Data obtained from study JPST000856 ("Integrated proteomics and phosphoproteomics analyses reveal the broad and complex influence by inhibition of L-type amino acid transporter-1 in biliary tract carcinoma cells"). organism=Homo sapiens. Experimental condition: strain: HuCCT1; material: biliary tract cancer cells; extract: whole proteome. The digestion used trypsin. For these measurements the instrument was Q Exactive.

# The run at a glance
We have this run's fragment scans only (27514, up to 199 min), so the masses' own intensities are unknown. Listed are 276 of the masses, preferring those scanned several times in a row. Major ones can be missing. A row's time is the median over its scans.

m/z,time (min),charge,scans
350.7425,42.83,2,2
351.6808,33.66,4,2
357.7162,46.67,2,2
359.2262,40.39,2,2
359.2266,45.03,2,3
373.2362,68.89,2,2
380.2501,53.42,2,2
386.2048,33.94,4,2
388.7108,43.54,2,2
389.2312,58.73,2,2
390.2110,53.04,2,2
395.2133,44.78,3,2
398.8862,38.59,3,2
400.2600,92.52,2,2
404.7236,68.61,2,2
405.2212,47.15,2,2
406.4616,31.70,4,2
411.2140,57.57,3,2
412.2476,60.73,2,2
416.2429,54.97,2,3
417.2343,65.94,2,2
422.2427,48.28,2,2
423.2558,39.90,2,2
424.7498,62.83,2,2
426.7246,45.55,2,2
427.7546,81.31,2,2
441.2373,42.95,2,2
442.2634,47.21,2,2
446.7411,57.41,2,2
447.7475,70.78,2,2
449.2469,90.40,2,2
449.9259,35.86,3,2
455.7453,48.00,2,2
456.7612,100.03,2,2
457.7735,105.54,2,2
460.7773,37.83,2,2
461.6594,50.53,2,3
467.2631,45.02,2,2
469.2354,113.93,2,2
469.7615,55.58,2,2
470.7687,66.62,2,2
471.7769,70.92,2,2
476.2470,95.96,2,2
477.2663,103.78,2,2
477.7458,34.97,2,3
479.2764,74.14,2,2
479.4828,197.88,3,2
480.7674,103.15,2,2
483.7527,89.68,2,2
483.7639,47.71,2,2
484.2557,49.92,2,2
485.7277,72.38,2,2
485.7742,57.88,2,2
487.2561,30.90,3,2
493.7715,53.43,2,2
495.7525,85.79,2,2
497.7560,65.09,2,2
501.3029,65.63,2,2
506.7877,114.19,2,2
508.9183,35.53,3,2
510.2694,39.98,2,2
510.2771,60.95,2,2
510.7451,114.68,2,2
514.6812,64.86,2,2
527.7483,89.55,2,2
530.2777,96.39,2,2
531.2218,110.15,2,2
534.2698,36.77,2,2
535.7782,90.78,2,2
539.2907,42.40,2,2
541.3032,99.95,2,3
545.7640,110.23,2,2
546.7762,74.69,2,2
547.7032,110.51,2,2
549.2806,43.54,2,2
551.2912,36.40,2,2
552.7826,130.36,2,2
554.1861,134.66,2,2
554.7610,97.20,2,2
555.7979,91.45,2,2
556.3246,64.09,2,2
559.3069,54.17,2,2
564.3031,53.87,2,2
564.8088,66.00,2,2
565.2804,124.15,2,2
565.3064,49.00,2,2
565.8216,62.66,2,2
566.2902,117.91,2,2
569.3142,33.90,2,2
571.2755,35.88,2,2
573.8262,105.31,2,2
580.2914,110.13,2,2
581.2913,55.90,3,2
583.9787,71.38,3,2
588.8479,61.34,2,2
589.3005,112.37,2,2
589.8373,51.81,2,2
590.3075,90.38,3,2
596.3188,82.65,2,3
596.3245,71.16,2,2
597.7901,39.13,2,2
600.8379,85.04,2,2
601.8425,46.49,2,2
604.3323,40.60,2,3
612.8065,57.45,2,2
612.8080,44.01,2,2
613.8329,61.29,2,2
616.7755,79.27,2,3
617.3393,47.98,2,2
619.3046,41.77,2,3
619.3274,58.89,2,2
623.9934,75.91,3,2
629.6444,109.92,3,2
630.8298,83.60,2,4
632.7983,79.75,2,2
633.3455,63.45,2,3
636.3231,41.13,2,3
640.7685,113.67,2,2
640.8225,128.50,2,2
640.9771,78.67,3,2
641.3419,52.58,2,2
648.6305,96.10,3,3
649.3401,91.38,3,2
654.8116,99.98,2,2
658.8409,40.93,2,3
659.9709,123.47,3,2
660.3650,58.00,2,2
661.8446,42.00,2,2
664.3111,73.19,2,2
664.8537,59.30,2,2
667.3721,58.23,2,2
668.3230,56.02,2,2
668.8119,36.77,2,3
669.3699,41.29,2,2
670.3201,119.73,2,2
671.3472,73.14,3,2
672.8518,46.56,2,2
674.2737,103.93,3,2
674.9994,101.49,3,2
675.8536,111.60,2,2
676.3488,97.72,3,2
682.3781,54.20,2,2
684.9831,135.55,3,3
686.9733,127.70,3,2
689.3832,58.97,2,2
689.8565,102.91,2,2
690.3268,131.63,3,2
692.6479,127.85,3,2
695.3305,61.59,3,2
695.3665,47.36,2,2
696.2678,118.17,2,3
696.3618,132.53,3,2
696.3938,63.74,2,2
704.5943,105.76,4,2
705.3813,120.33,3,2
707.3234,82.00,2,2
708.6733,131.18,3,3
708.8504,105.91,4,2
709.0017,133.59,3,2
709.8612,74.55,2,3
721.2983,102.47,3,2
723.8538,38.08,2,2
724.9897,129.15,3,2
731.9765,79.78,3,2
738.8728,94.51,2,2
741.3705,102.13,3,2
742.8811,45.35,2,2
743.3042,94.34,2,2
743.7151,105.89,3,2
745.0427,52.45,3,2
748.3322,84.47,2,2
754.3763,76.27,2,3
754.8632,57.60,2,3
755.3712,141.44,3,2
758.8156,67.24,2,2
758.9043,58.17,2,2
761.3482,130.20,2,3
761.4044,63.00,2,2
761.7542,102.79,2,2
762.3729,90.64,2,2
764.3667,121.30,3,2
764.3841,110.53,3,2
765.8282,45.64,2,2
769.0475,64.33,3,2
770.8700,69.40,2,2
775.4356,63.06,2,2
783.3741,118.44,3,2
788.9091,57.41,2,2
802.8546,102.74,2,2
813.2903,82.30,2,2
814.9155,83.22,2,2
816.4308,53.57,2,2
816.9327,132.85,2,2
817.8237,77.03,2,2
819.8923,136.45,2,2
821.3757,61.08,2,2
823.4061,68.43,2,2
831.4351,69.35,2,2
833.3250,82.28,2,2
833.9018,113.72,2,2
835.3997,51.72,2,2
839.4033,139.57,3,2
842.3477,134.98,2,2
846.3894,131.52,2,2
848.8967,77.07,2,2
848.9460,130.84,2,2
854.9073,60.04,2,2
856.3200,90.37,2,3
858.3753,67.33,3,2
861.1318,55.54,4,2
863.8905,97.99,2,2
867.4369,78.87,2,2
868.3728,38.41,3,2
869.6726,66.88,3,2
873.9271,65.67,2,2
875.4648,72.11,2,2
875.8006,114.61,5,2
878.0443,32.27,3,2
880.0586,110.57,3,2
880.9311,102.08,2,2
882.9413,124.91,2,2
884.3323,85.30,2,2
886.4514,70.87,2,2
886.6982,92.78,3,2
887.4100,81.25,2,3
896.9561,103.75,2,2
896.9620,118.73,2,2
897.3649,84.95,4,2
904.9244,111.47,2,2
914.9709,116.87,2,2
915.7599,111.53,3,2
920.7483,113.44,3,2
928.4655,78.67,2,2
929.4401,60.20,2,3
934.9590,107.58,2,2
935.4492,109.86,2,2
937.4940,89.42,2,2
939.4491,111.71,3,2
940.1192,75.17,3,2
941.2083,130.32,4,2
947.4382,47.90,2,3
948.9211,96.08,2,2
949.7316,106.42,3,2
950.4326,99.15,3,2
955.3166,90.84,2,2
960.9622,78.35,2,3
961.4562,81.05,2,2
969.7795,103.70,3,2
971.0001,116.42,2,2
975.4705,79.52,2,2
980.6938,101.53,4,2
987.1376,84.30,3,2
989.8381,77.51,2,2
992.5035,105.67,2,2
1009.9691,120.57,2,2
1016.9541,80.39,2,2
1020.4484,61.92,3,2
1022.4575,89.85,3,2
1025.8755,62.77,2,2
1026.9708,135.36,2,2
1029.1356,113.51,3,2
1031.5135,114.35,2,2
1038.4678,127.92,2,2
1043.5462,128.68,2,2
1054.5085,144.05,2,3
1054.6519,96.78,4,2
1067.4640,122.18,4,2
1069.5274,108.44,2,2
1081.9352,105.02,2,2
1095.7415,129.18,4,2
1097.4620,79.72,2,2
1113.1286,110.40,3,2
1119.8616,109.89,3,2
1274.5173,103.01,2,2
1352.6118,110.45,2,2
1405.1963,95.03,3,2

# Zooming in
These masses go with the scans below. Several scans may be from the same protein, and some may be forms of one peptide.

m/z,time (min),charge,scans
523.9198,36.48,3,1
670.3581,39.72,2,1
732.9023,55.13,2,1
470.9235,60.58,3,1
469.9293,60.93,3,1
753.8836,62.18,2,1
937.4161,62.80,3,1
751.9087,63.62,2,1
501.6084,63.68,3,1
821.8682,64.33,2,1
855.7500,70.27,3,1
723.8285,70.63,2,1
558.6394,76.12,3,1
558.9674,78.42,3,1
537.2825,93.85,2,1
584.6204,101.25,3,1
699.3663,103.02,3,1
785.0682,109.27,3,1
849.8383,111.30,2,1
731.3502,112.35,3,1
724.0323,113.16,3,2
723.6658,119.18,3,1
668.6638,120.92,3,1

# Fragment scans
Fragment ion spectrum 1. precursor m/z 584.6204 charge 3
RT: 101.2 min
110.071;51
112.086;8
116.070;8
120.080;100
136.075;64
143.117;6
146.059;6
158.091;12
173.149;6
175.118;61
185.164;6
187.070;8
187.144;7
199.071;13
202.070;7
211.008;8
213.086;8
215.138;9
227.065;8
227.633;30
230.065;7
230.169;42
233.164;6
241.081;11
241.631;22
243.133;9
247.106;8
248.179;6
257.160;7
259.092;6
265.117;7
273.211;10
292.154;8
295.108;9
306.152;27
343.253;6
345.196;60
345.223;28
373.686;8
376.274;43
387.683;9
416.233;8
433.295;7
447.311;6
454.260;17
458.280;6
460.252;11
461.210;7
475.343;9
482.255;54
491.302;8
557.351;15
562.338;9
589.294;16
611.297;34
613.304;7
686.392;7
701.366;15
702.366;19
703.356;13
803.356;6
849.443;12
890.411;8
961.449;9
Ion assignments: 110.071 (H immonium) | 112.086 (R-NH3 immonium) | 120.080 (F immonium) | 136.075 (Y immonium) | 158.091 (y1-NH3) | 175.118 (y1) | 187.070 (int(DA)) | 215.138 (int(LE-CO)) | 230.169 (intact tag) | 241.631 (b2(2+)) | 243.133 (int(LE)) | 257.160 (y2-NH3) | 306.152 (b3(2+)) | 345.196 (b1) | 345.223 (y3) | 387.683 (b4(2+)) | 454.260 (a2) | 460.252 (y4) | 482.255 (b2) | 589.294 (y5) | 611.297 (b3) | 849.443 (y7)
Call: [TMT6plex]-DHQ[Deamidated]YQ[Deamidated]FLEDAVR 90%; alternatively [TMT6plex]-DHQ[Deamidated]YQFLEDAVR isolated at M+1 5%
Either deamidation, or the instrument picked a heavier isotope.
Protein: Transcription intermediary factor 1-beta (TRIM28, Q13263)

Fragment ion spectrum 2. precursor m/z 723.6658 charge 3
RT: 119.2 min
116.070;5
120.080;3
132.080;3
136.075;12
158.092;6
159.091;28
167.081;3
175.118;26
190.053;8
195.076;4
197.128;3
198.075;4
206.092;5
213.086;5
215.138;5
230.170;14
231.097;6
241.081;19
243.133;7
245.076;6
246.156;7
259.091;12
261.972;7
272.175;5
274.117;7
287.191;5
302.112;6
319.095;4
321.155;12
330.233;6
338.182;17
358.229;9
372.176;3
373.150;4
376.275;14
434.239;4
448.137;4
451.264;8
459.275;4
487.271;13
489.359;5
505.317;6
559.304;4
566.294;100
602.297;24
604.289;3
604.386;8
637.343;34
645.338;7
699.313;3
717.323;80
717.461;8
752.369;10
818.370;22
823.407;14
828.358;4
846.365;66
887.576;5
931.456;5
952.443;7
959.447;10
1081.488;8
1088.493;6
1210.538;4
Ion assignments: 136.075 (Y immonium) | 158.092 (y1-NH3) | 159.091 (W immonium) | 175.118 (y1) | 215.138 (int(EL-CO)) | 230.170 (intact tag) | 231.097 (int(EE-CO)) | 241.081 (int(EE-H2O)) | 243.133 (int(EL)) | 245.076 (int(ED)) | 259.091 (int(EE)) | 274.117 (int(DW-CO)) | 287.191 (b1) | 302.112 (int(DW)) | 321.155 (y2-NH3) | 330.233 (a2) | 338.182 (y2) | 358.229 (b2) | 372.176 (int(ELE)) | 373.150 (int(ADW)) | 434.239 (y3-NH3) | 451.264 (y3) | 459.275 (a3) | 487.271 (b3) | 602.297 (b4) | 637.343 (y4) | 699.313 (b5-H2O) | 717.323 (b5) | 752.369 (y5) | 818.370 (a6) | 823.407 (y6) | 828.358 (b6-H2O) | 846.365 (b6) | 931.456 (a7) | 952.443 (y7) | 959.447 (b7) | 1081.488 (y8) | 1088.493 (b8) | 1210.538 (y9)
Call: [TMT6plex]-GAEDDELEEEADWIYR 99%
Protein: Transcription elongation factor SPT6 (SUPT6H, Q7KZ85)

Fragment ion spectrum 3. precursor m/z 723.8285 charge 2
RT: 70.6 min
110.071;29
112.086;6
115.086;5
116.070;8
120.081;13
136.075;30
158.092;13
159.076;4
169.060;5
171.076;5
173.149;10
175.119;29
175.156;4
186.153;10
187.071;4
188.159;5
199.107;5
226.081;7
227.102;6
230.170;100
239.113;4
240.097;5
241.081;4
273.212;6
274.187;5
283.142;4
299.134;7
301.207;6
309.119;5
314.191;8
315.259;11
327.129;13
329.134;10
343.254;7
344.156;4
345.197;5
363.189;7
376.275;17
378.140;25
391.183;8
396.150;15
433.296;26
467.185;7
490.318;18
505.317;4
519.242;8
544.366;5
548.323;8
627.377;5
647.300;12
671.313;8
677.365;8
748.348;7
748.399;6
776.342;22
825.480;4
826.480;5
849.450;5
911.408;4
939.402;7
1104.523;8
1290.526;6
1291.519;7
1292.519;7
Ion assignments: 112.086 (R-NH3 immonium) | 120.081 (F immonium) | 136.075 (Y immonium) | 158.092 (y1-NH3) | 175.119 (y1) | 230.170 (intact tag) | 344.156 (y3-NH3) | 519.242 (b2) | 647.300 (b3) | 671.313 (y5) | 748.348 (a4) | 776.342 (b4) | 911.408 (a5) | 939.402 (b5)
Call: [TMT6plex]-C[Carbamidomethyl]Q[Deamidated]QEYFGER 95%
Protein: Amphiregulin (AREG, P15514)

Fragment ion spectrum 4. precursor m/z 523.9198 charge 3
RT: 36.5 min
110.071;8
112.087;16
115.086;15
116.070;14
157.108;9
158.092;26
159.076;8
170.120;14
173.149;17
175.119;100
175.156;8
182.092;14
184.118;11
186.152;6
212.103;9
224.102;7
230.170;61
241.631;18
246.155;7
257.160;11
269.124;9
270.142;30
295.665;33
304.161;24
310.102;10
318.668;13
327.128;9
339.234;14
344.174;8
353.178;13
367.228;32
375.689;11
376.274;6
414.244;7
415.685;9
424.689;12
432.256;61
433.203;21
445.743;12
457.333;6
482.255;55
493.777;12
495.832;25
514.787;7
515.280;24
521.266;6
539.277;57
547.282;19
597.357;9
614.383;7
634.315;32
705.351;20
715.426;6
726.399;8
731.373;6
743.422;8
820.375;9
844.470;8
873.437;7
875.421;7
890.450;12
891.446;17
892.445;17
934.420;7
Ion assignments: 110.071 (H immonium) | 112.087 (R-NH3 immonium) | 157.108 (y1-H2O) | 158.092 (y1-NH3) | 159.076 (int(AS)) | 175.119 (y1) | 184.118 (b1(2+)) | 212.103 (int(PN)) | 230.170 (intact tag) | 241.631 (b2(2+)) | 257.160 (y2-NH3) | 269.124 (int(GPN)) | 270.142 (b3(2+)) | 318.668 (b4(2+)) | 327.128 (int(PND)) | 339.234 (a1) | 344.174 (y7-H2O(2+)) | 353.178 (y7(2+)) | 367.228 (b1) | 375.689 (b5(2+)) | 414.244 (y4-H2O) | 424.689 (b6-NH3(2+)) | 432.256 (y4) | 433.203 (b6(2+)) | 482.255 (b2) | 521.266 (b3-H2O) | 539.277 (b3) | 547.282 (y5) | 634.315 (y6) | 705.351 (y7) | 820.375 (y8) | 934.420 (y9)
Call: [TMT6plex]-HN[Deamidated]GPNDASDGTVR 99%
Protein: Heterogeneous nuclear ribonucleoprotein H3 (HNRNPH3, P31942)

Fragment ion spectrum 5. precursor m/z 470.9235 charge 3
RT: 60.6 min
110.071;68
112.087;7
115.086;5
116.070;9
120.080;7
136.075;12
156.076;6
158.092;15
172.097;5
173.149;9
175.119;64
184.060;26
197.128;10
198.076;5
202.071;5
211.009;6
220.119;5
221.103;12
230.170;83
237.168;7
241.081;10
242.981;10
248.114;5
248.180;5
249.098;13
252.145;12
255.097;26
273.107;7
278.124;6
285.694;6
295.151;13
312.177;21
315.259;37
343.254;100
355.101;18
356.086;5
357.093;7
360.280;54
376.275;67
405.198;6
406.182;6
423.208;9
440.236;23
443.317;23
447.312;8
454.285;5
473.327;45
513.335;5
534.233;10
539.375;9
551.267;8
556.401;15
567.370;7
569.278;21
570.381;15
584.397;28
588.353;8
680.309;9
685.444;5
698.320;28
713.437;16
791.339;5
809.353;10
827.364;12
Ion assignments: 110.071 (H immonium) | 112.087 (R-NH3 immonium) | 158.092 (y1-NH3) | 175.119 (y1) | 230.170 (intact tag) | 295.151 (y2-NH3) | 312.177 (y2) | 315.259 (a1) | 343.254 (b1) | 423.208 (y3-NH3) | 440.236 (y3) | 443.317 (a2) | 454.285 (b2-NH3) | 551.267 (y4-H2O) | 556.401 (a3) | 567.370 (b3-NH3) | 569.278 (y4) | 584.397 (b3) | 680.309 (y5-H2O) | 685.444 (a4) | 698.320 (y5) | 713.437 (b4) | 809.353 (y6-H2O) | 827.364 (y6)
Call: [TMT6plex]-LQLEEEQHR 99%
Protein: Periplakin (PPL, O60437)

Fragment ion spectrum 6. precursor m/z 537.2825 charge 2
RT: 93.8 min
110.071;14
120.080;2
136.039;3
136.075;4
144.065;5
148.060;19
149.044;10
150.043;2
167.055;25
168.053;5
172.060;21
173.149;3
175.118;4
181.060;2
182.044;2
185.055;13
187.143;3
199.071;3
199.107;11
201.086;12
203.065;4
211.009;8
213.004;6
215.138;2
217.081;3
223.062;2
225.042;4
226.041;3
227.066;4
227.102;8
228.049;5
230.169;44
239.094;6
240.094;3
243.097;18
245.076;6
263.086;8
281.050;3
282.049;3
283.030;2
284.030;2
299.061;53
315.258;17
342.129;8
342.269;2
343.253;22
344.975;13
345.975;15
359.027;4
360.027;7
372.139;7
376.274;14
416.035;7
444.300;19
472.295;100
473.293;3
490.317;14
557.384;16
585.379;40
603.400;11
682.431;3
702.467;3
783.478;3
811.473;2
Ion assignments: 148.060 (y1) | 230.169 (intact tag) | 245.076 (y2-H2O) | 263.086 (y2) | 315.258 (a1) | 342.129 (int(PED)) | 343.253 (b1) | 444.300 (a2) | 472.295 (b2) | 557.384 (a3) | 585.379 (b3) | 682.431 (b4) | 783.478 (a5) | 811.473 (b5)
Call: [TMT6plex]-IQ[Deamidated]LPEDE 99%
Protein: NADH dehydrogenase [ubiquinone] 1 beta subcomplex subunit 11, mitochondrial (NDUFB11, Q9NX14)

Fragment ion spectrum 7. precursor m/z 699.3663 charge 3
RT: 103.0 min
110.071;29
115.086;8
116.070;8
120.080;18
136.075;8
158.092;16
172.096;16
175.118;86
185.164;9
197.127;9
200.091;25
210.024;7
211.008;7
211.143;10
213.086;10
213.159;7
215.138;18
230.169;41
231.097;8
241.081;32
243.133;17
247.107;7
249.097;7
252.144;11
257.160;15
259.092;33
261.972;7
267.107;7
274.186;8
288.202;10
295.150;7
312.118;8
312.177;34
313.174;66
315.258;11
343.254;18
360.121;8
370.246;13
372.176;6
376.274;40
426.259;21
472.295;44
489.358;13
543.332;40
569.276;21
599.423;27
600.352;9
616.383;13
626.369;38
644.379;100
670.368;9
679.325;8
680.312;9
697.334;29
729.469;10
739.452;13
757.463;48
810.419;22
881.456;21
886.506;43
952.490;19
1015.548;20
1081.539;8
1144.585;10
Ion assignments: 110.071 (H immonium) | 158.092 (y1-NH3) | 175.118 (y1) | 197.127 (int(TL-H2O)) | 215.138 (int(TL)) | 230.169 (intact tag) | 231.097 (int(Q[Deamidated]E-CO)) | 241.081 (int(Q[Deamidated]E-H2O)) | 243.133 (int(LQ[Deamidated])) | 249.097 (int(EH-H2O)) | 259.092 (int(Q[Deamidated]E)) | 267.107 (int(EH)) | 295.150 (y2-NH3) | 312.177 (y2) | 315.258 (a1) | 343.254 (b1) | 372.176 (int(LQ[Deamidated]E)) | 472.295 (b2) | 543.332 (b3) | 569.276 (y4) | 616.383 (a4) | 626.369 (b4-H2O) | 644.379 (b4) | 679.325 (y5-H2O) | 680.312 (y5-NH3) | 697.334 (y5) | 729.469 (a5) | 739.452 (b5-H2O) | 757.463 (b5) | 810.419 (y6) | 881.456 (y7) | 886.506 (b6) | 952.490 (y8) | 1015.548 (b7) | 1081.539 (y9) | 1144.585 (b8)
Call: [TMT6plex]-LEATLQ[Deamidated]EEAAIQQEHR 99%
Protein: Mitochondrial proton/calcium exchanger protein (LETM1, O95202)

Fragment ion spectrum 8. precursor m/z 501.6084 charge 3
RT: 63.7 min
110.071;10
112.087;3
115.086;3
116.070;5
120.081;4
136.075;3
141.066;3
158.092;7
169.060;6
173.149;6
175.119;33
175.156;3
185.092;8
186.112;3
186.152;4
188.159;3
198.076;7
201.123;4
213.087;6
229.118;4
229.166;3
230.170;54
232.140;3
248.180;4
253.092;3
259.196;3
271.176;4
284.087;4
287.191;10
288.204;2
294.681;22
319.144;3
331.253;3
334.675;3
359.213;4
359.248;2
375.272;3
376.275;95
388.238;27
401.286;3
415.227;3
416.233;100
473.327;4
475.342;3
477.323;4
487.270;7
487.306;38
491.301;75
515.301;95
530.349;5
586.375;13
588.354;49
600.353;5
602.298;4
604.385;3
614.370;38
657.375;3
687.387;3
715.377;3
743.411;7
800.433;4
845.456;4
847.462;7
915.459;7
Ion assignments: 185.092 (int(DP-CO)) | 201.123 (int(EV-CO)) | 213.087 (int(DP)) | 229.118 (int(EV)) | 230.170 (intact tag) | 259.196 (a1) | 287.191 (b1) | 294.681 (y3(2+)) | 359.248 (y1-NH3) | 376.275 (y1) | 388.238 (a2) | 416.233 (b2) | 487.306 (a3) | 491.301 (y2) | 515.301 (b3) | 586.375 (a4) | 588.354 (y3) | 614.370 (b4) | 743.411 (b5) | 800.433 (b6) | 915.459 (b7)
Call: [TMT6plex]-GEVVEGDPDK[TMT6plex] 99%
Protein: Mitochondrial import inner membrane translocase subunit TIM44 (TIMM44, O43615)

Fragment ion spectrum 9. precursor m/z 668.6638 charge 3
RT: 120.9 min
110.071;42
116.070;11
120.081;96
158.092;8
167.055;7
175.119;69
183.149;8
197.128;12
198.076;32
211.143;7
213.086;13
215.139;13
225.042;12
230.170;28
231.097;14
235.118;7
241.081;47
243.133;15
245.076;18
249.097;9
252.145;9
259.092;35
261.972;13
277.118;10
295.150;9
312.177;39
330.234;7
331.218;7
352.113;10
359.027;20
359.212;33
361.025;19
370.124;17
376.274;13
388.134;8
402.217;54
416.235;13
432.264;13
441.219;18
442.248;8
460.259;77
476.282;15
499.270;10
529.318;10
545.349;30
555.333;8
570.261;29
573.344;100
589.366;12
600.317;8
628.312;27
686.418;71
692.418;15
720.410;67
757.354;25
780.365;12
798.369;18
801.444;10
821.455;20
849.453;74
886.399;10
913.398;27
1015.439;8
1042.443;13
Ion assignments: 110.071 (H immonium) | 120.081 (F immonium) | 158.092 (y1-NH3) | 175.119 (y1) | 197.128 (int(TI-H2O)) | 215.139 (int(TI)) | 230.170 (intact tag) | 231.097 (int(EQ[Deamidated]-CO)) | 241.081 (int(EQ[Deamidated]-H2O)) | 243.133 (int(EL)) | 245.076 (int(ED)) | 259.092 (int(EQ[Deamidated])) | 277.118 (y4-NH3(2+)) | 295.150 (y2-NH3) | 312.177 (y2) | 331.218 (a1) | 359.212 (b1) | 432.264 (a2) | 441.219 (y3) | 442.248 (b2-H2O) | 460.259 (b2) | 545.349 (a3) | 555.333 (b3-H2O) | 570.261 (y4) | 573.344 (b3) | 692.418 (a4) | 720.410 (b4) | 780.365 (y6-H2O) | 798.369 (y6) | 821.455 (a5) | 849.453 (b5) | 913.398 (y7) | 1042.443 (y8)
Call: [TMT6plex]-ETIFELEDQ[Deamidated]VEQ[Deamidated]HR 98%
Protein: Cytospin-B (SPECC1, Q5M775)

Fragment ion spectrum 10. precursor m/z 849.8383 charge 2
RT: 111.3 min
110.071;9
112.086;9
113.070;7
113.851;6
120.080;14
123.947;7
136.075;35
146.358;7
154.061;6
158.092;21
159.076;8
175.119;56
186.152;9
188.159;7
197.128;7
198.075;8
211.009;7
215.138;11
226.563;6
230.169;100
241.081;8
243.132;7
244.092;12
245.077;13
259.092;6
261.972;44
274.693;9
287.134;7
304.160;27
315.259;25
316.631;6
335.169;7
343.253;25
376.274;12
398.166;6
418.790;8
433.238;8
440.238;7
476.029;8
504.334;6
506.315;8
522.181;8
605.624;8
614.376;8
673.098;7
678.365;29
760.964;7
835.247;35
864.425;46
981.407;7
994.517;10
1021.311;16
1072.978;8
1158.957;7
Ion assignments: no assignments
Call: unidentified

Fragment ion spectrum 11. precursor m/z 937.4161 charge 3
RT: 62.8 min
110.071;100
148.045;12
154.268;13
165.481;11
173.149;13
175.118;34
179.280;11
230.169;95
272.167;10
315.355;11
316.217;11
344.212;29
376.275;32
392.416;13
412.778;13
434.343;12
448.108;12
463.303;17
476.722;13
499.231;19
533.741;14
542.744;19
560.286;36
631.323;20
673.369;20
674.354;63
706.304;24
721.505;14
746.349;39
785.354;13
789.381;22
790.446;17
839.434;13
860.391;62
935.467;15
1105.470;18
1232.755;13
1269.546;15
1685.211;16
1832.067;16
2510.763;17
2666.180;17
Ion assignments: 110.071 (H immonium) | 175.118 (y1) | 230.169 (intact tag) | 316.217 (a1) | 344.212 (b1) | 499.231 (b7(2+)) | 533.741 (b8-H2O(2+)) | 542.744 (b8(2+)) | 631.323 (b4) | 674.354 (y6) | 746.349 (b5) | 789.381 (y7) | 860.391 (b6)
Call: [TMT6plex]-NASEDNHSEN[Deamidated]TLYSNDN[Deamidated]GSNLQR 45%; alternatively [TMT6plex]-NASEDNHSENTLYSN[Deamidated]DN[Deamidated]GSNLQR 20%; alternatively [TMT6plex]-NASEDNHSENTLYSNDN[Deamidated]GSNLQR isolated at M+1 5%
Protein: Serum response factor-binding protein 1 (SRFBP1, Q8NEF9), if the peptide is right

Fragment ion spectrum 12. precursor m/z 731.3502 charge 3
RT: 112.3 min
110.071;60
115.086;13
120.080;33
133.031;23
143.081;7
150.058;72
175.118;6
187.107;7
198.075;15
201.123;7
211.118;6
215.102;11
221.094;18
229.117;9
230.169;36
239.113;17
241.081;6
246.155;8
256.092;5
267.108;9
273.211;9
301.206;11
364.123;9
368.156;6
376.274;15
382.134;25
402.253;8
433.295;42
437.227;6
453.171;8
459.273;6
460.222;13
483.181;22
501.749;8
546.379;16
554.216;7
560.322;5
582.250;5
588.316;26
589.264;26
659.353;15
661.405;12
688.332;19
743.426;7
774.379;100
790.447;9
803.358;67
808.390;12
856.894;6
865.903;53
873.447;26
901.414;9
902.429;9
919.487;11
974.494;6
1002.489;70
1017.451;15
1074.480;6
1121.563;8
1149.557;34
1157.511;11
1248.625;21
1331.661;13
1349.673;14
Ion assignments: 110.071 (H immonium) | 115.086 (int(AA-CO)) | 120.080 (F immonium) | 143.081 (int(AA)) | 150.058 (y1) | 187.107 (int(DV-CO)) | 201.123 (int(VT)) | 211.118 (int(TH-CO)) | 215.102 (int(DV)) | 221.094 (y2) | 229.117 (int(VE)) | 230.169 (intact tag) | 239.113 (int(TH)) | 267.108 (int(HE)) | 273.211 (a1) | 301.206 (b1) | 364.123 (int(HED-H2O)) | 368.156 (int(THE)) | 382.134 (int(HED)) | 402.253 (b2) | 453.171 (int(HEDA)) | 459.273 (b3) | 483.181 (int(THED)) | 560.322 (a4) | 588.316 (b4) | 659.353 (b5) | 774.379 (b6) | 808.390 (b13(2+)) | 856.894 (b14-H2O(2+)) | 865.903 (b14(2+)) | 873.447 (b7) | 901.414 (b15(2+)) | 974.494 (a8) | 1002.489 (b8) | 1121.563 (a9) | 1149.557 (b9) | 1248.625 (b10) | 1331.661 (b11-H2O) | 1349.673 (b11)
Call: [TMT6plex]-ATGEADVEFVTHEDAVAAM 99%
Protein: Heterogeneous nuclear ribonucleoprotein H3 (HNRNPH3, P31942)

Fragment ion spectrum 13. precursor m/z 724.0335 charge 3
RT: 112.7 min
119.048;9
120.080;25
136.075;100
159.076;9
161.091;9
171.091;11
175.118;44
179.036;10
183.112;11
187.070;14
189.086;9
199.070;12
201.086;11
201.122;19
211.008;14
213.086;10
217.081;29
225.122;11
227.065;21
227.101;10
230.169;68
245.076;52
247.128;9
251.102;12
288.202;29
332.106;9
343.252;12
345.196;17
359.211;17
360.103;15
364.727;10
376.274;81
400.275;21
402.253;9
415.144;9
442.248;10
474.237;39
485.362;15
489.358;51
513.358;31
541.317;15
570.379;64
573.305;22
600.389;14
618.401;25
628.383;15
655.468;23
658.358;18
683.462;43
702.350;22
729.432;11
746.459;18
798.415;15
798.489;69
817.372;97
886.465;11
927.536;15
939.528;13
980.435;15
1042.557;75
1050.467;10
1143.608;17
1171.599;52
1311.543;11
Ion assignments: 136.075 (Y immonium) | 230.169 (intact tag) | 332.106 (int(SED)) | 359.211 (b1) | 364.727 (y4-H2O(2+)) | 376.274 (y1) | 474.237 (b2) | 489.358 (y2) | 573.305 (b3) | 600.389 (y3-H2O) | 618.401 (y3) | 702.350 (b4) | 729.432 (y4-NH3) | 746.459 (y4) | 817.372 (b5) | 980.435 (b6) | 1311.543 (b9)
Call: [TMT6plex]-EDVQ[Deamidated]DYSEDLQEIK[TMT6plex] 99%
Protein: Mitochondrial proton/calcium exchanger protein (LETM1, O95202)

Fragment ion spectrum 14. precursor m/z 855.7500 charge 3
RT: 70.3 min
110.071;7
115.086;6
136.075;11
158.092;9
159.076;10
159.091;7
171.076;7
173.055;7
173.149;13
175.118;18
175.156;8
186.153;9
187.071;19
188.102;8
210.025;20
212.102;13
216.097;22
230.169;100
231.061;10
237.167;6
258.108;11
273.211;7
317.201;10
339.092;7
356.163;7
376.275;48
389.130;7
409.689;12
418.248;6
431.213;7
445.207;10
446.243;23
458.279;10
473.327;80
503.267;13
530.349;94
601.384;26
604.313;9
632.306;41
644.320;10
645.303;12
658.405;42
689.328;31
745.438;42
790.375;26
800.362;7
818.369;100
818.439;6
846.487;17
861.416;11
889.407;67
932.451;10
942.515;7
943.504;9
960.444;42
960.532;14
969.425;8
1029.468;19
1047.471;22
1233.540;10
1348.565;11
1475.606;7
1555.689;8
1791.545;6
Ion assignments: 159.076 (int(AS)) | 173.055 (int(DG)) | 187.071 (int(EG)) | 188.102 (int(NT-CO)) | 216.097 (int(NT)) | 230.169 (intact tag) | 231.061 (int(DD)) | 237.167 (y2(2+)) | 258.108 (int(GEA)) | 317.201 (b1) | 376.275 (y1) | 389.130 (int(SADD)) | 418.248 (a2) | 446.243 (b2) | 473.327 (y2) | 503.267 (b3) | 530.349 (y3) | 601.384 (y4) | 604.313 (a4) | 632.306 (b4) | 658.405 (y5) | 689.328 (b5) | 745.438 (y6) | 790.375 (a6) | 800.362 (b6-H2O) | 818.369 (b6) | 846.487 (y7) | 861.416 (a7) | 889.407 (b7) | 932.451 (a8) | 942.515 (y8-H2O) | 943.504 (y8-NH3) | 960.444 (b8) | 960.532 (y8) | 1029.468 (b9-H2O) | 1047.471 (b9) | 1233.540 (b11) | 1348.565 (b12)
Call: [TMT6plex]-SEGEGEAASADDGSLNTSGAGPK[TMT6plex] 99%
Protein: BRISC and BRCA1-A complex member 1 (BABAM1, Q9NWV8)

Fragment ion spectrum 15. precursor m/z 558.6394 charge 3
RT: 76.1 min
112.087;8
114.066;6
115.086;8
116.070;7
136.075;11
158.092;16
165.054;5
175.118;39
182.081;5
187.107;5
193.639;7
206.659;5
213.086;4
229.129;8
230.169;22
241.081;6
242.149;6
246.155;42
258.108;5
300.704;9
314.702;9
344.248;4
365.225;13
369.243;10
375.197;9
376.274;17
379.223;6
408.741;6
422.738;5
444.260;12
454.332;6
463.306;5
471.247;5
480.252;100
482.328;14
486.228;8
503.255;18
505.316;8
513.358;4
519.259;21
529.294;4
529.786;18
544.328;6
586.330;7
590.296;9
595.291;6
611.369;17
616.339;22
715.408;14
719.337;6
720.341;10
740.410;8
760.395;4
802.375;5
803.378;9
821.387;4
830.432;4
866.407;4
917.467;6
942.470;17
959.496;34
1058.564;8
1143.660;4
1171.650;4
Ion assignments: 112.087 (R-NH3 immonium) | 158.092 (y1-NH3) | 175.118 (y1) | 193.639 (b1(2+)) | 229.129 (y2-NH3) | 230.169 (intact tag) | 242.149 (int(LQ)) | 246.155 (y2) | 258.108 (int(QE)) | 314.702 (b3(2+)) | 375.197 (y3) | 379.223 (b4(2+)) | 422.738 (b5(2+)) | 471.247 (b6-H2O(2+)) | 480.252 (b6(2+)) | 482.328 (b2-NH3) | 486.228 (y4-NH3) | 503.255 (y4) | 529.786 (b7(2+)) | 586.330 (b8(2+)) | 611.369 (b3-NH3) | 616.339 (y5) | 715.408 (y6) | 740.410 (b4-NH3) | 830.432 (y7) | 917.467 (y8) | 942.470 (b6-NH3) | 959.496 (b6) | 1058.564 (b7) | 1143.660 (a8) | 1171.650 (b8)
Call: [TMT6plex]-RLEESDVLQEAR 99%
Protein: Mitochondrial import inner membrane translocase subunit TIM44 (TIMM44, O43615)

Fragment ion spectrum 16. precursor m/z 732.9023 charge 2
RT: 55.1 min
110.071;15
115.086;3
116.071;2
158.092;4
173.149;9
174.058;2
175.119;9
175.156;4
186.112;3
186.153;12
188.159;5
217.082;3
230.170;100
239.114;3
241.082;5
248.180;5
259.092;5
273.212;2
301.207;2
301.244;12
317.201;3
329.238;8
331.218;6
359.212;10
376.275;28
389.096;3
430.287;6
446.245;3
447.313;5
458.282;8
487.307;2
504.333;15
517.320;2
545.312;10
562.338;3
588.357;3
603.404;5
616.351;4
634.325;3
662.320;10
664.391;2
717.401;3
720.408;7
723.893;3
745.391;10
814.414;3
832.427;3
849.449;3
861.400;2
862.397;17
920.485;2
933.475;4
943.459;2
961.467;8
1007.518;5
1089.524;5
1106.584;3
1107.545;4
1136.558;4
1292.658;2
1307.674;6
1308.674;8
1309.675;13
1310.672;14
Ion assignments: 230.170 (intact tag) | 301.244 (a1) | 329.238 (b1) | 376.275 (y1) | 430.287 (a2) | 458.282 (b2) | 487.307 (y2-NH3) | 504.333 (y2) | 517.320 (a3) | 545.312 (b3) | 588.357 (a4) | 616.351 (b4) | 717.401 (a5) | 720.408 (y4) | 723.893 (precursor-H2O(2+)) | 745.391 (b5) | 814.414 (b6-H2O) | 832.427 (b6) | 849.449 (y5) | 920.485 (y6) | 933.475 (a7) | 943.459 (b7-H2O) | 961.467 (b7) | 1007.518 (y7) | 1089.524 (b8) | 1136.558 (y8)
Call: [TMT6plex]-VESAQ[Deamidated]SEQK[TMT6plex] 99%
Protein: Nuclear cap-binding protein subunit 1 (NCBP1, Q09161)

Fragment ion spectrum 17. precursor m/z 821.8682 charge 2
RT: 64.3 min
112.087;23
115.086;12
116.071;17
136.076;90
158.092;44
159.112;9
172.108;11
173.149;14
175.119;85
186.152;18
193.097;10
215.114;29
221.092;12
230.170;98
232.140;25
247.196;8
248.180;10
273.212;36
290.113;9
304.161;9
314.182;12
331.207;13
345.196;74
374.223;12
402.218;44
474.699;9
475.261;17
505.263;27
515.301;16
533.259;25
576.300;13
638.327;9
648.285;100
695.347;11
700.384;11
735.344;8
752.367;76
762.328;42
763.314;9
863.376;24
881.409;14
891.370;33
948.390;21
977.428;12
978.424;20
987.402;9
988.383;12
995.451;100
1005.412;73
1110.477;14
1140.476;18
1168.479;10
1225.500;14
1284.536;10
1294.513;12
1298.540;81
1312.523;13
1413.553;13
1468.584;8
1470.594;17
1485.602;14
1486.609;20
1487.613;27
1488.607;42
Ion assignments: 112.087 (R-NH3 immonium) | 136.076 (Y immonium) | 158.092 (y1-NH3) | 175.119 (y1) | 193.097 (int(GY-CO)) | 215.114 (y2-NH3) | 221.092 (int(GY)) | 230.170 (intact tag) | 232.140 (y2) | 314.182 (y3-NH3) | 331.207 (y3) | 345.196 (b1) | 374.223 (a2) | 402.218 (b2) | 475.261 (y5) | 505.263 (a3) | 533.259 (b3) | 638.327 (y6) | 648.285 (b4) | 695.347 (y7) | 735.344 (y8-NH3) | 752.367 (y8) | 762.328 (b5) | 863.376 (a6) | 881.409 (y9) | 891.370 (b6) | 948.390 (b7) | 978.424 (y10-NH3) | 987.402 (b8-H2O) | 988.383 (b8-NH3) | 995.451 (y10) | 1005.412 (b8) | 1110.477 (y11) | 1140.476 (a9) | 1168.479 (b9) | 1225.500 (b10) | 1284.536 (a11) | 1294.513 (b11-H2O) | 1298.540 (y13) | 1312.523 (b11)
Call: [TMT6plex]-DGMDNQ[Deamidated]GGYGSVGR 99%
Protein: Heterogeneous nuclear ribonucleoprotein H3 (HNRNPH3, P31942)

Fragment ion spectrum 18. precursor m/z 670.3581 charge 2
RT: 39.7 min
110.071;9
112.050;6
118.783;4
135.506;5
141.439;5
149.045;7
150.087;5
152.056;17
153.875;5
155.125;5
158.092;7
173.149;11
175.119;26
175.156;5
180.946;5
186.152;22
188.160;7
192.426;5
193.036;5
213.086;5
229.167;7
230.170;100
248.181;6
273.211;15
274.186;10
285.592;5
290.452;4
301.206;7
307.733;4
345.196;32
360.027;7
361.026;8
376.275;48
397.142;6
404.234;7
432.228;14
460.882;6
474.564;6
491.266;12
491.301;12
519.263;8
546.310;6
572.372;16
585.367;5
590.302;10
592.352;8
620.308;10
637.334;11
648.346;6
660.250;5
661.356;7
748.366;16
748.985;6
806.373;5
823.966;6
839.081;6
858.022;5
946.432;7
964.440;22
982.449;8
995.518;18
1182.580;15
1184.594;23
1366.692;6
Ion assignments: 230.170 (intact tag) | 345.196 (b1) | 376.275 (y1) | 404.234 (a2) | 432.228 (b2) | 491.266 (a3) | 491.301 (y2) | 519.263 (b3) | 592.352 (y3) | 620.308 (b4) | 661.356 (precursor-H2O(2+)) | 748.366 (b5) | 946.432 (b7-H2O) | 964.440 (b7) | 995.518 (y7)
Call: [TMT6plex]-DSSTQTDK[TMT6plex] 99%
Protein: Angiomotin-like protein 1 (AMOTL1, Q8IY63)

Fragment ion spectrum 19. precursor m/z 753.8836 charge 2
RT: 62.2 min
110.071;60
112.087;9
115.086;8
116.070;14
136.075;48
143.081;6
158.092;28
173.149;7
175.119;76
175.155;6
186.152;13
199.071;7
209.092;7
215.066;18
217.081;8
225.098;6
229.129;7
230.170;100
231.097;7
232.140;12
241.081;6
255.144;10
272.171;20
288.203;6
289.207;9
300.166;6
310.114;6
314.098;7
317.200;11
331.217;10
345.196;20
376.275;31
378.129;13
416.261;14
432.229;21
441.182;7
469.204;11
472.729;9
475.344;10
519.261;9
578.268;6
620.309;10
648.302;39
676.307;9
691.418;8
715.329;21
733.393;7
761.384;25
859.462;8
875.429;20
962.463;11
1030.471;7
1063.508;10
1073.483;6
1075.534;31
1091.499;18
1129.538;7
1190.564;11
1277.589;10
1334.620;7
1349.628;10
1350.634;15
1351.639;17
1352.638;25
Ion assignments: 112.087 (R-NH3 immonium) | 158.092 (y1-NH3) | 175.119 (y1) | 229.129 (y2-NH3) | 230.170 (intact tag) | 289.207 (a1) | 300.166 (y3-NH3) | 317.200 (b1) | 416.261 (y4) | 432.229 (b2) | 519.261 (b3) | 620.309 (a4) | 648.302 (b4) | 733.393 (a5) | 761.384 (b5) | 859.462 (y8) | 875.429 (b6) | 962.463 (b7) | 1063.508 (a8) | 1073.483 (b8-H2O) | 1075.534 (y10) | 1091.499 (b8) | 1190.564 (b9)
Call: [TMT6plex]-SDSELNSEVAAR 99%
Protein: Plasma membrane ascorbate-dependent reductase CYBRD1 (CYBRD1, Q53TN4)

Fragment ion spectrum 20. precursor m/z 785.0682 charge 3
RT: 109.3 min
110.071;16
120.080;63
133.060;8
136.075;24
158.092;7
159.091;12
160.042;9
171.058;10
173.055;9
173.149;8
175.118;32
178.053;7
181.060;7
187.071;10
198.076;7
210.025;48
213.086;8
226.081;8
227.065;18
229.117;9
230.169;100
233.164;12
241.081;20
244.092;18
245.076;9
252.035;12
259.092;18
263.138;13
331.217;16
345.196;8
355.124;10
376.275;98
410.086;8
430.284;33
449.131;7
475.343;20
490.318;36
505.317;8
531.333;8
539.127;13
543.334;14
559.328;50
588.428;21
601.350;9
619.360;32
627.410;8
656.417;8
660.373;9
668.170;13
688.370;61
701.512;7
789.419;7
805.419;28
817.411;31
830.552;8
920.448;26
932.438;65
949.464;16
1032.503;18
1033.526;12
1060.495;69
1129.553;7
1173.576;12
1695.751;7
Ion assignments: 120.080 (F immonium) | 173.055 (int(DG)) | 187.071 (int(GQ[Deamidated])) | 227.065 (int(ED-H2O)) | 229.117 (int(VE)) | 230.169 (intact tag) | 241.081 (int(EE-H2O)) | 244.092 (int(DQ)) | 245.076 (int(ED)) | 259.092 (int(EE)) | 331.217 (b1) | 376.275 (y1) | 430.284 (b2) | 490.318 (y2) | 531.333 (a3) | 559.328 (b3) | 601.350 (y3-H2O) | 619.360 (y3) | 660.373 (a4) | 688.370 (b4) | 789.419 (a5) | 805.419 (y5) | 817.411 (b5) | 920.448 (y6) | 932.438 (b6) | 1032.503 (a7) | 1033.526 (y7) | 1060.495 (b7) | 1173.576 (b8)
Call: [TMT6plex]-TVEEEDQIFLDGQ[Deamidated]ENK[TMT6plex] 98%
Protein: Nuclear envelope pore membrane protein POM 121 (POM121, Q96HA1) (or a close relative)

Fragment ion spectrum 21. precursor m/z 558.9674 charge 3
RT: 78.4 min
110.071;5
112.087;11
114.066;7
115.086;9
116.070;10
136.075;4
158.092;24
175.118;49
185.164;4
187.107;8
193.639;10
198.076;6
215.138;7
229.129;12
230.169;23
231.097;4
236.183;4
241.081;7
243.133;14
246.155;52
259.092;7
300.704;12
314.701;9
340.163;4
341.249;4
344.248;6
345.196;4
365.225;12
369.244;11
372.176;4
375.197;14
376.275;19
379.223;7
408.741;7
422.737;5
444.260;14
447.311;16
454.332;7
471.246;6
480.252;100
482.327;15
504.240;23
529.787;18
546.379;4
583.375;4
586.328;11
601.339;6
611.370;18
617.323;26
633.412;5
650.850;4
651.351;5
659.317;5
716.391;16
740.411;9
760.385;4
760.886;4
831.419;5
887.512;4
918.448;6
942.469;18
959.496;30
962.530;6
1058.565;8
Relative to scan 15, the neutral mass is about 0.98 Da heavier. The peaks in common include that scan's b6, b6(2+), b7, b7(2+), b8(2+), y1, y2 and y3. Moved by the same mass: scan 15's y4 to 504.240, y5 to 617.323, y6 to 716.391, y7 to 831.419, y8 to 918.448.
Ion assignments: 112.087 (R-NH3 immonium) | 158.092 (y1-NH3) | 175.118 (y1) | 193.639 (b1(2+)) | 215.138 (int(LE-CO)) | 229.129 (y2-NH3) | 230.169 (intact tag) | 231.097 (int(EE-CO)) | 241.081 (int(EE-H2O)) | 243.133 (int(LE)) | 246.155 (y2) | 259.092 (int(EE)) | 314.701 (b3(2+)) | 372.176 (int(LEE)) | 375.197 (y3) | 379.223 (b4(2+)) | 422.737 (b5(2+)) | 471.246 (b6-H2O(2+)) | 480.252 (b6(2+)) | 482.327 (b2-NH3) | 504.240 (y4) | 529.787 (b7(2+)) | 586.328 (b8(2+)) | 611.370 (b3-NH3) | 617.323 (y5) | 650.850 (b9(2+)) | 651.351 (b9(2+) M+1) | 716.391 (y6) | 740.411 (b4-NH3) | 831.419 (y7) | 918.448 (y8) | 942.469 (b6-NH3) | 959.496 (b6) | 1058.565 (b7)
Call: [TMT6plex]-RLEESDVLQ[Deamidated]EAR 99%
Protein: Mitochondrial import inner membrane translocase subunit TIM44 (TIMM44, O43615)

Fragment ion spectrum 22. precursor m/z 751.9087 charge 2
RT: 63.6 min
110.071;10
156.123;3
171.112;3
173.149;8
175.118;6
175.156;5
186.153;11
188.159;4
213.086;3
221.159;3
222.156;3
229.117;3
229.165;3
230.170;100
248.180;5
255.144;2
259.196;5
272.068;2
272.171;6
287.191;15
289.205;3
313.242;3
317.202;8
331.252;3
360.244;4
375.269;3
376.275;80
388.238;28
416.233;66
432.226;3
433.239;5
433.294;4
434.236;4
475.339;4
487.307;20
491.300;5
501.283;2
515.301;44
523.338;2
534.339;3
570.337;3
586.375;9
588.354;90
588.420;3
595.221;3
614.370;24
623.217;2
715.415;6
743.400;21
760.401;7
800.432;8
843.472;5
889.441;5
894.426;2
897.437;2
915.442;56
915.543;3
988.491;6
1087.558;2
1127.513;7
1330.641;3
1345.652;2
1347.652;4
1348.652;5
Same neutral mass as scan 8, at another charge and at about the same time. Shared peaks include that scan's b1, b2, b3, b4, b6, y1, y2 and y3.
Ion assignments: 213.086 (int(DP)) | 229.117 (int(EV)) | 230.170 (intact tag) | 259.196 (a1) | 287.191 (b1) | 376.275 (y1) | 388.238 (a2) | 416.233 (b2) | 487.307 (a3) | 491.300 (y2) | 515.301 (b3) | 570.337 (y3-H2O) | 586.375 (a4) | 588.354 (y3) | 614.370 (b4) | 760.401 (y5) | 800.432 (b6) | 889.441 (y6)
Call: [TMT6plex]-GEVVEGDPDK[TMT6plex] 99%
Protein: Mitochondrial import inner membrane translocase subunit TIM44 (TIMM44, O43615)

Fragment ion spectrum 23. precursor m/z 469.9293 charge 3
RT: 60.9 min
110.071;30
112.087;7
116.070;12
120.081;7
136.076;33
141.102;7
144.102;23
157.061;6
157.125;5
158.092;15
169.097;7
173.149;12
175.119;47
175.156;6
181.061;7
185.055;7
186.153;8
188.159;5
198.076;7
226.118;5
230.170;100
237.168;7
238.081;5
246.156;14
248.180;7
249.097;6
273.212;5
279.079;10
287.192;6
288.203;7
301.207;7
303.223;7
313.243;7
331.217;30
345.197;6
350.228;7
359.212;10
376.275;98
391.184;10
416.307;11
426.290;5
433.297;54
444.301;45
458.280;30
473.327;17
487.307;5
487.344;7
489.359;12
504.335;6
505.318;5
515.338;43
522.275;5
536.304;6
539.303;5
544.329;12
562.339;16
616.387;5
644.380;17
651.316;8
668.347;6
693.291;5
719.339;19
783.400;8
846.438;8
Ion assignments: 230.170 (intact tag) | 303.223 (a1) | 331.217 (b1) | 376.275 (y1) | 416.307 (a2) | 426.290 (b2-H2O) | 433.297 (y2) | 444.301 (b2) | 487.344 (a3) | 515.338 (b3) | 544.329 (y3-H2O) | 562.339 (y3) | 616.387 (a4) | 644.380 (b4) | 846.438 (b6)
Call: [TMT6plex]-TLAESDEGK[TMT6plex] 99%
Protein: Nuclear cap-binding protein subunit 1 (NCBP1, Q09161)

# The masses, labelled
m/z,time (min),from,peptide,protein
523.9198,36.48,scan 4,[TMT6plex]-HN[Deamidated]GPNDASDGTVR,HNRNPH3
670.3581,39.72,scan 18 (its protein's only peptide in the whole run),[TMT6plex]-DSSTQTDK[TMT6plex],AMOTL1 (rests on one peptide)
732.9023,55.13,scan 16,[TMT6plex]-VESAQ[Deamidated]SEQK[TMT6plex],NCBP1
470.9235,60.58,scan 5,[TMT6plex]-LQLEEEQHR,PPL
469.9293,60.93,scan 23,[TMT6plex]-TLAESDEGK[TMT6plex],NCBP1
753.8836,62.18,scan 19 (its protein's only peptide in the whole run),[TMT6plex]-SDSELNSEVAAR,CYBRD1 (rests on one peptide)
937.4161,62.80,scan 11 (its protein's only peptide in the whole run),[TMT6plex]-NASEDNHSEN[Deamidated]TLYSNDN[Deamidated]GSNLQR (only a guess),"SRFBP1, if the peptide is right (rests on one peptide)"
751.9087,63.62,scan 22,[TMT6plex]-GEVVEGDPDK[TMT6plex],TIMM44
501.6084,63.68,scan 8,[TMT6plex]-GEVVEGDPDK[TMT6plex],TIMM44
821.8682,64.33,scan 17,[TMT6plex]-DGMDNQ[Deamidated]GGYGSVGR,HNRNPH3
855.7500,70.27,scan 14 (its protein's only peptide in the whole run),[TMT6plex]-SEGEGEAASADDGSLNTSGAGPK[TMT6plex],BABAM1 (rests on one peptide)
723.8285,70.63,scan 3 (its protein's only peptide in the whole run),[TMT6plex]-C[Carbamidomethyl]Q[Deamidated]QEYFGER,AREG (rests on one peptide)
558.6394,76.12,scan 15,[TMT6plex]-RLEESDVLQEAR,TIMM44
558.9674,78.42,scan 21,[TMT6plex]-RLEESDVLQ[Deamidated]EAR,TIMM44
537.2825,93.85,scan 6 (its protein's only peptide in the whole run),[TMT6plex]-IQ[Deamidated]LPEDE,NDUFB11 (rests on one peptide)
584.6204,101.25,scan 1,[TMT6plex]-DHQ[Deamidated]YQ[Deamidated]FLEDAVR,TRIM28
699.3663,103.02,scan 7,[TMT6plex]-LEATLQ[Deamidated]EEAAIQQEHR,LETM1
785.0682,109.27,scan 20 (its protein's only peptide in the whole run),[TMT6plex]-TVEEEDQIFLDGQ[Deamidated]ENK[TMT6plex],POM121 (or a close relative) (rests on one peptide)
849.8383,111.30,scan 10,unassigned,-
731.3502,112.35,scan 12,[TMT6plex]-ATGEADVEFVTHEDAVAAM,HNRNPH3
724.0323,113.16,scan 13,[TMT6plex]-EDVQ[Deamidated]DYSEDLQEIK[TMT6plex],LETM1
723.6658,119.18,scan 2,[TMT6plex]-GAEDDELEEEADWIYR,SUPT6H
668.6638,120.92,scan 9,[TMT6plex]-ETIFELEDQ[Deamidated]VEQ[Deamidated]HR,SPECC1

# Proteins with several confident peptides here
- Scans 4, 12 and 17: 3 peptides of Heterogeneous nuclear ribonucleoprotein H3 (HNRNPH3, P31942). These scans cover residues 7-19, 233-251 and 288-301 of its 346 residues.
- Scans 7 and 13: 2 peptides of Mitochondrial proton/calcium exchanger protein (LETM1, O95202). These scans cover residues 466-481 and 574-587 of its 739 residues.
- Scans 8, 15, 21 and 22: 2 peptides of Mitochondrial import inner membrane translocase subunit TIM44 (TIMM44, O43615). These scans cover residues 90-101 and 406-415 of its 452 residues.
- Scans 16 and 23: 2 peptides of Nuclear cap-binding protein subunit 1 (NCBP1, Q09161). These scans cover residues 575-583 and 699-707 of its 790 residues.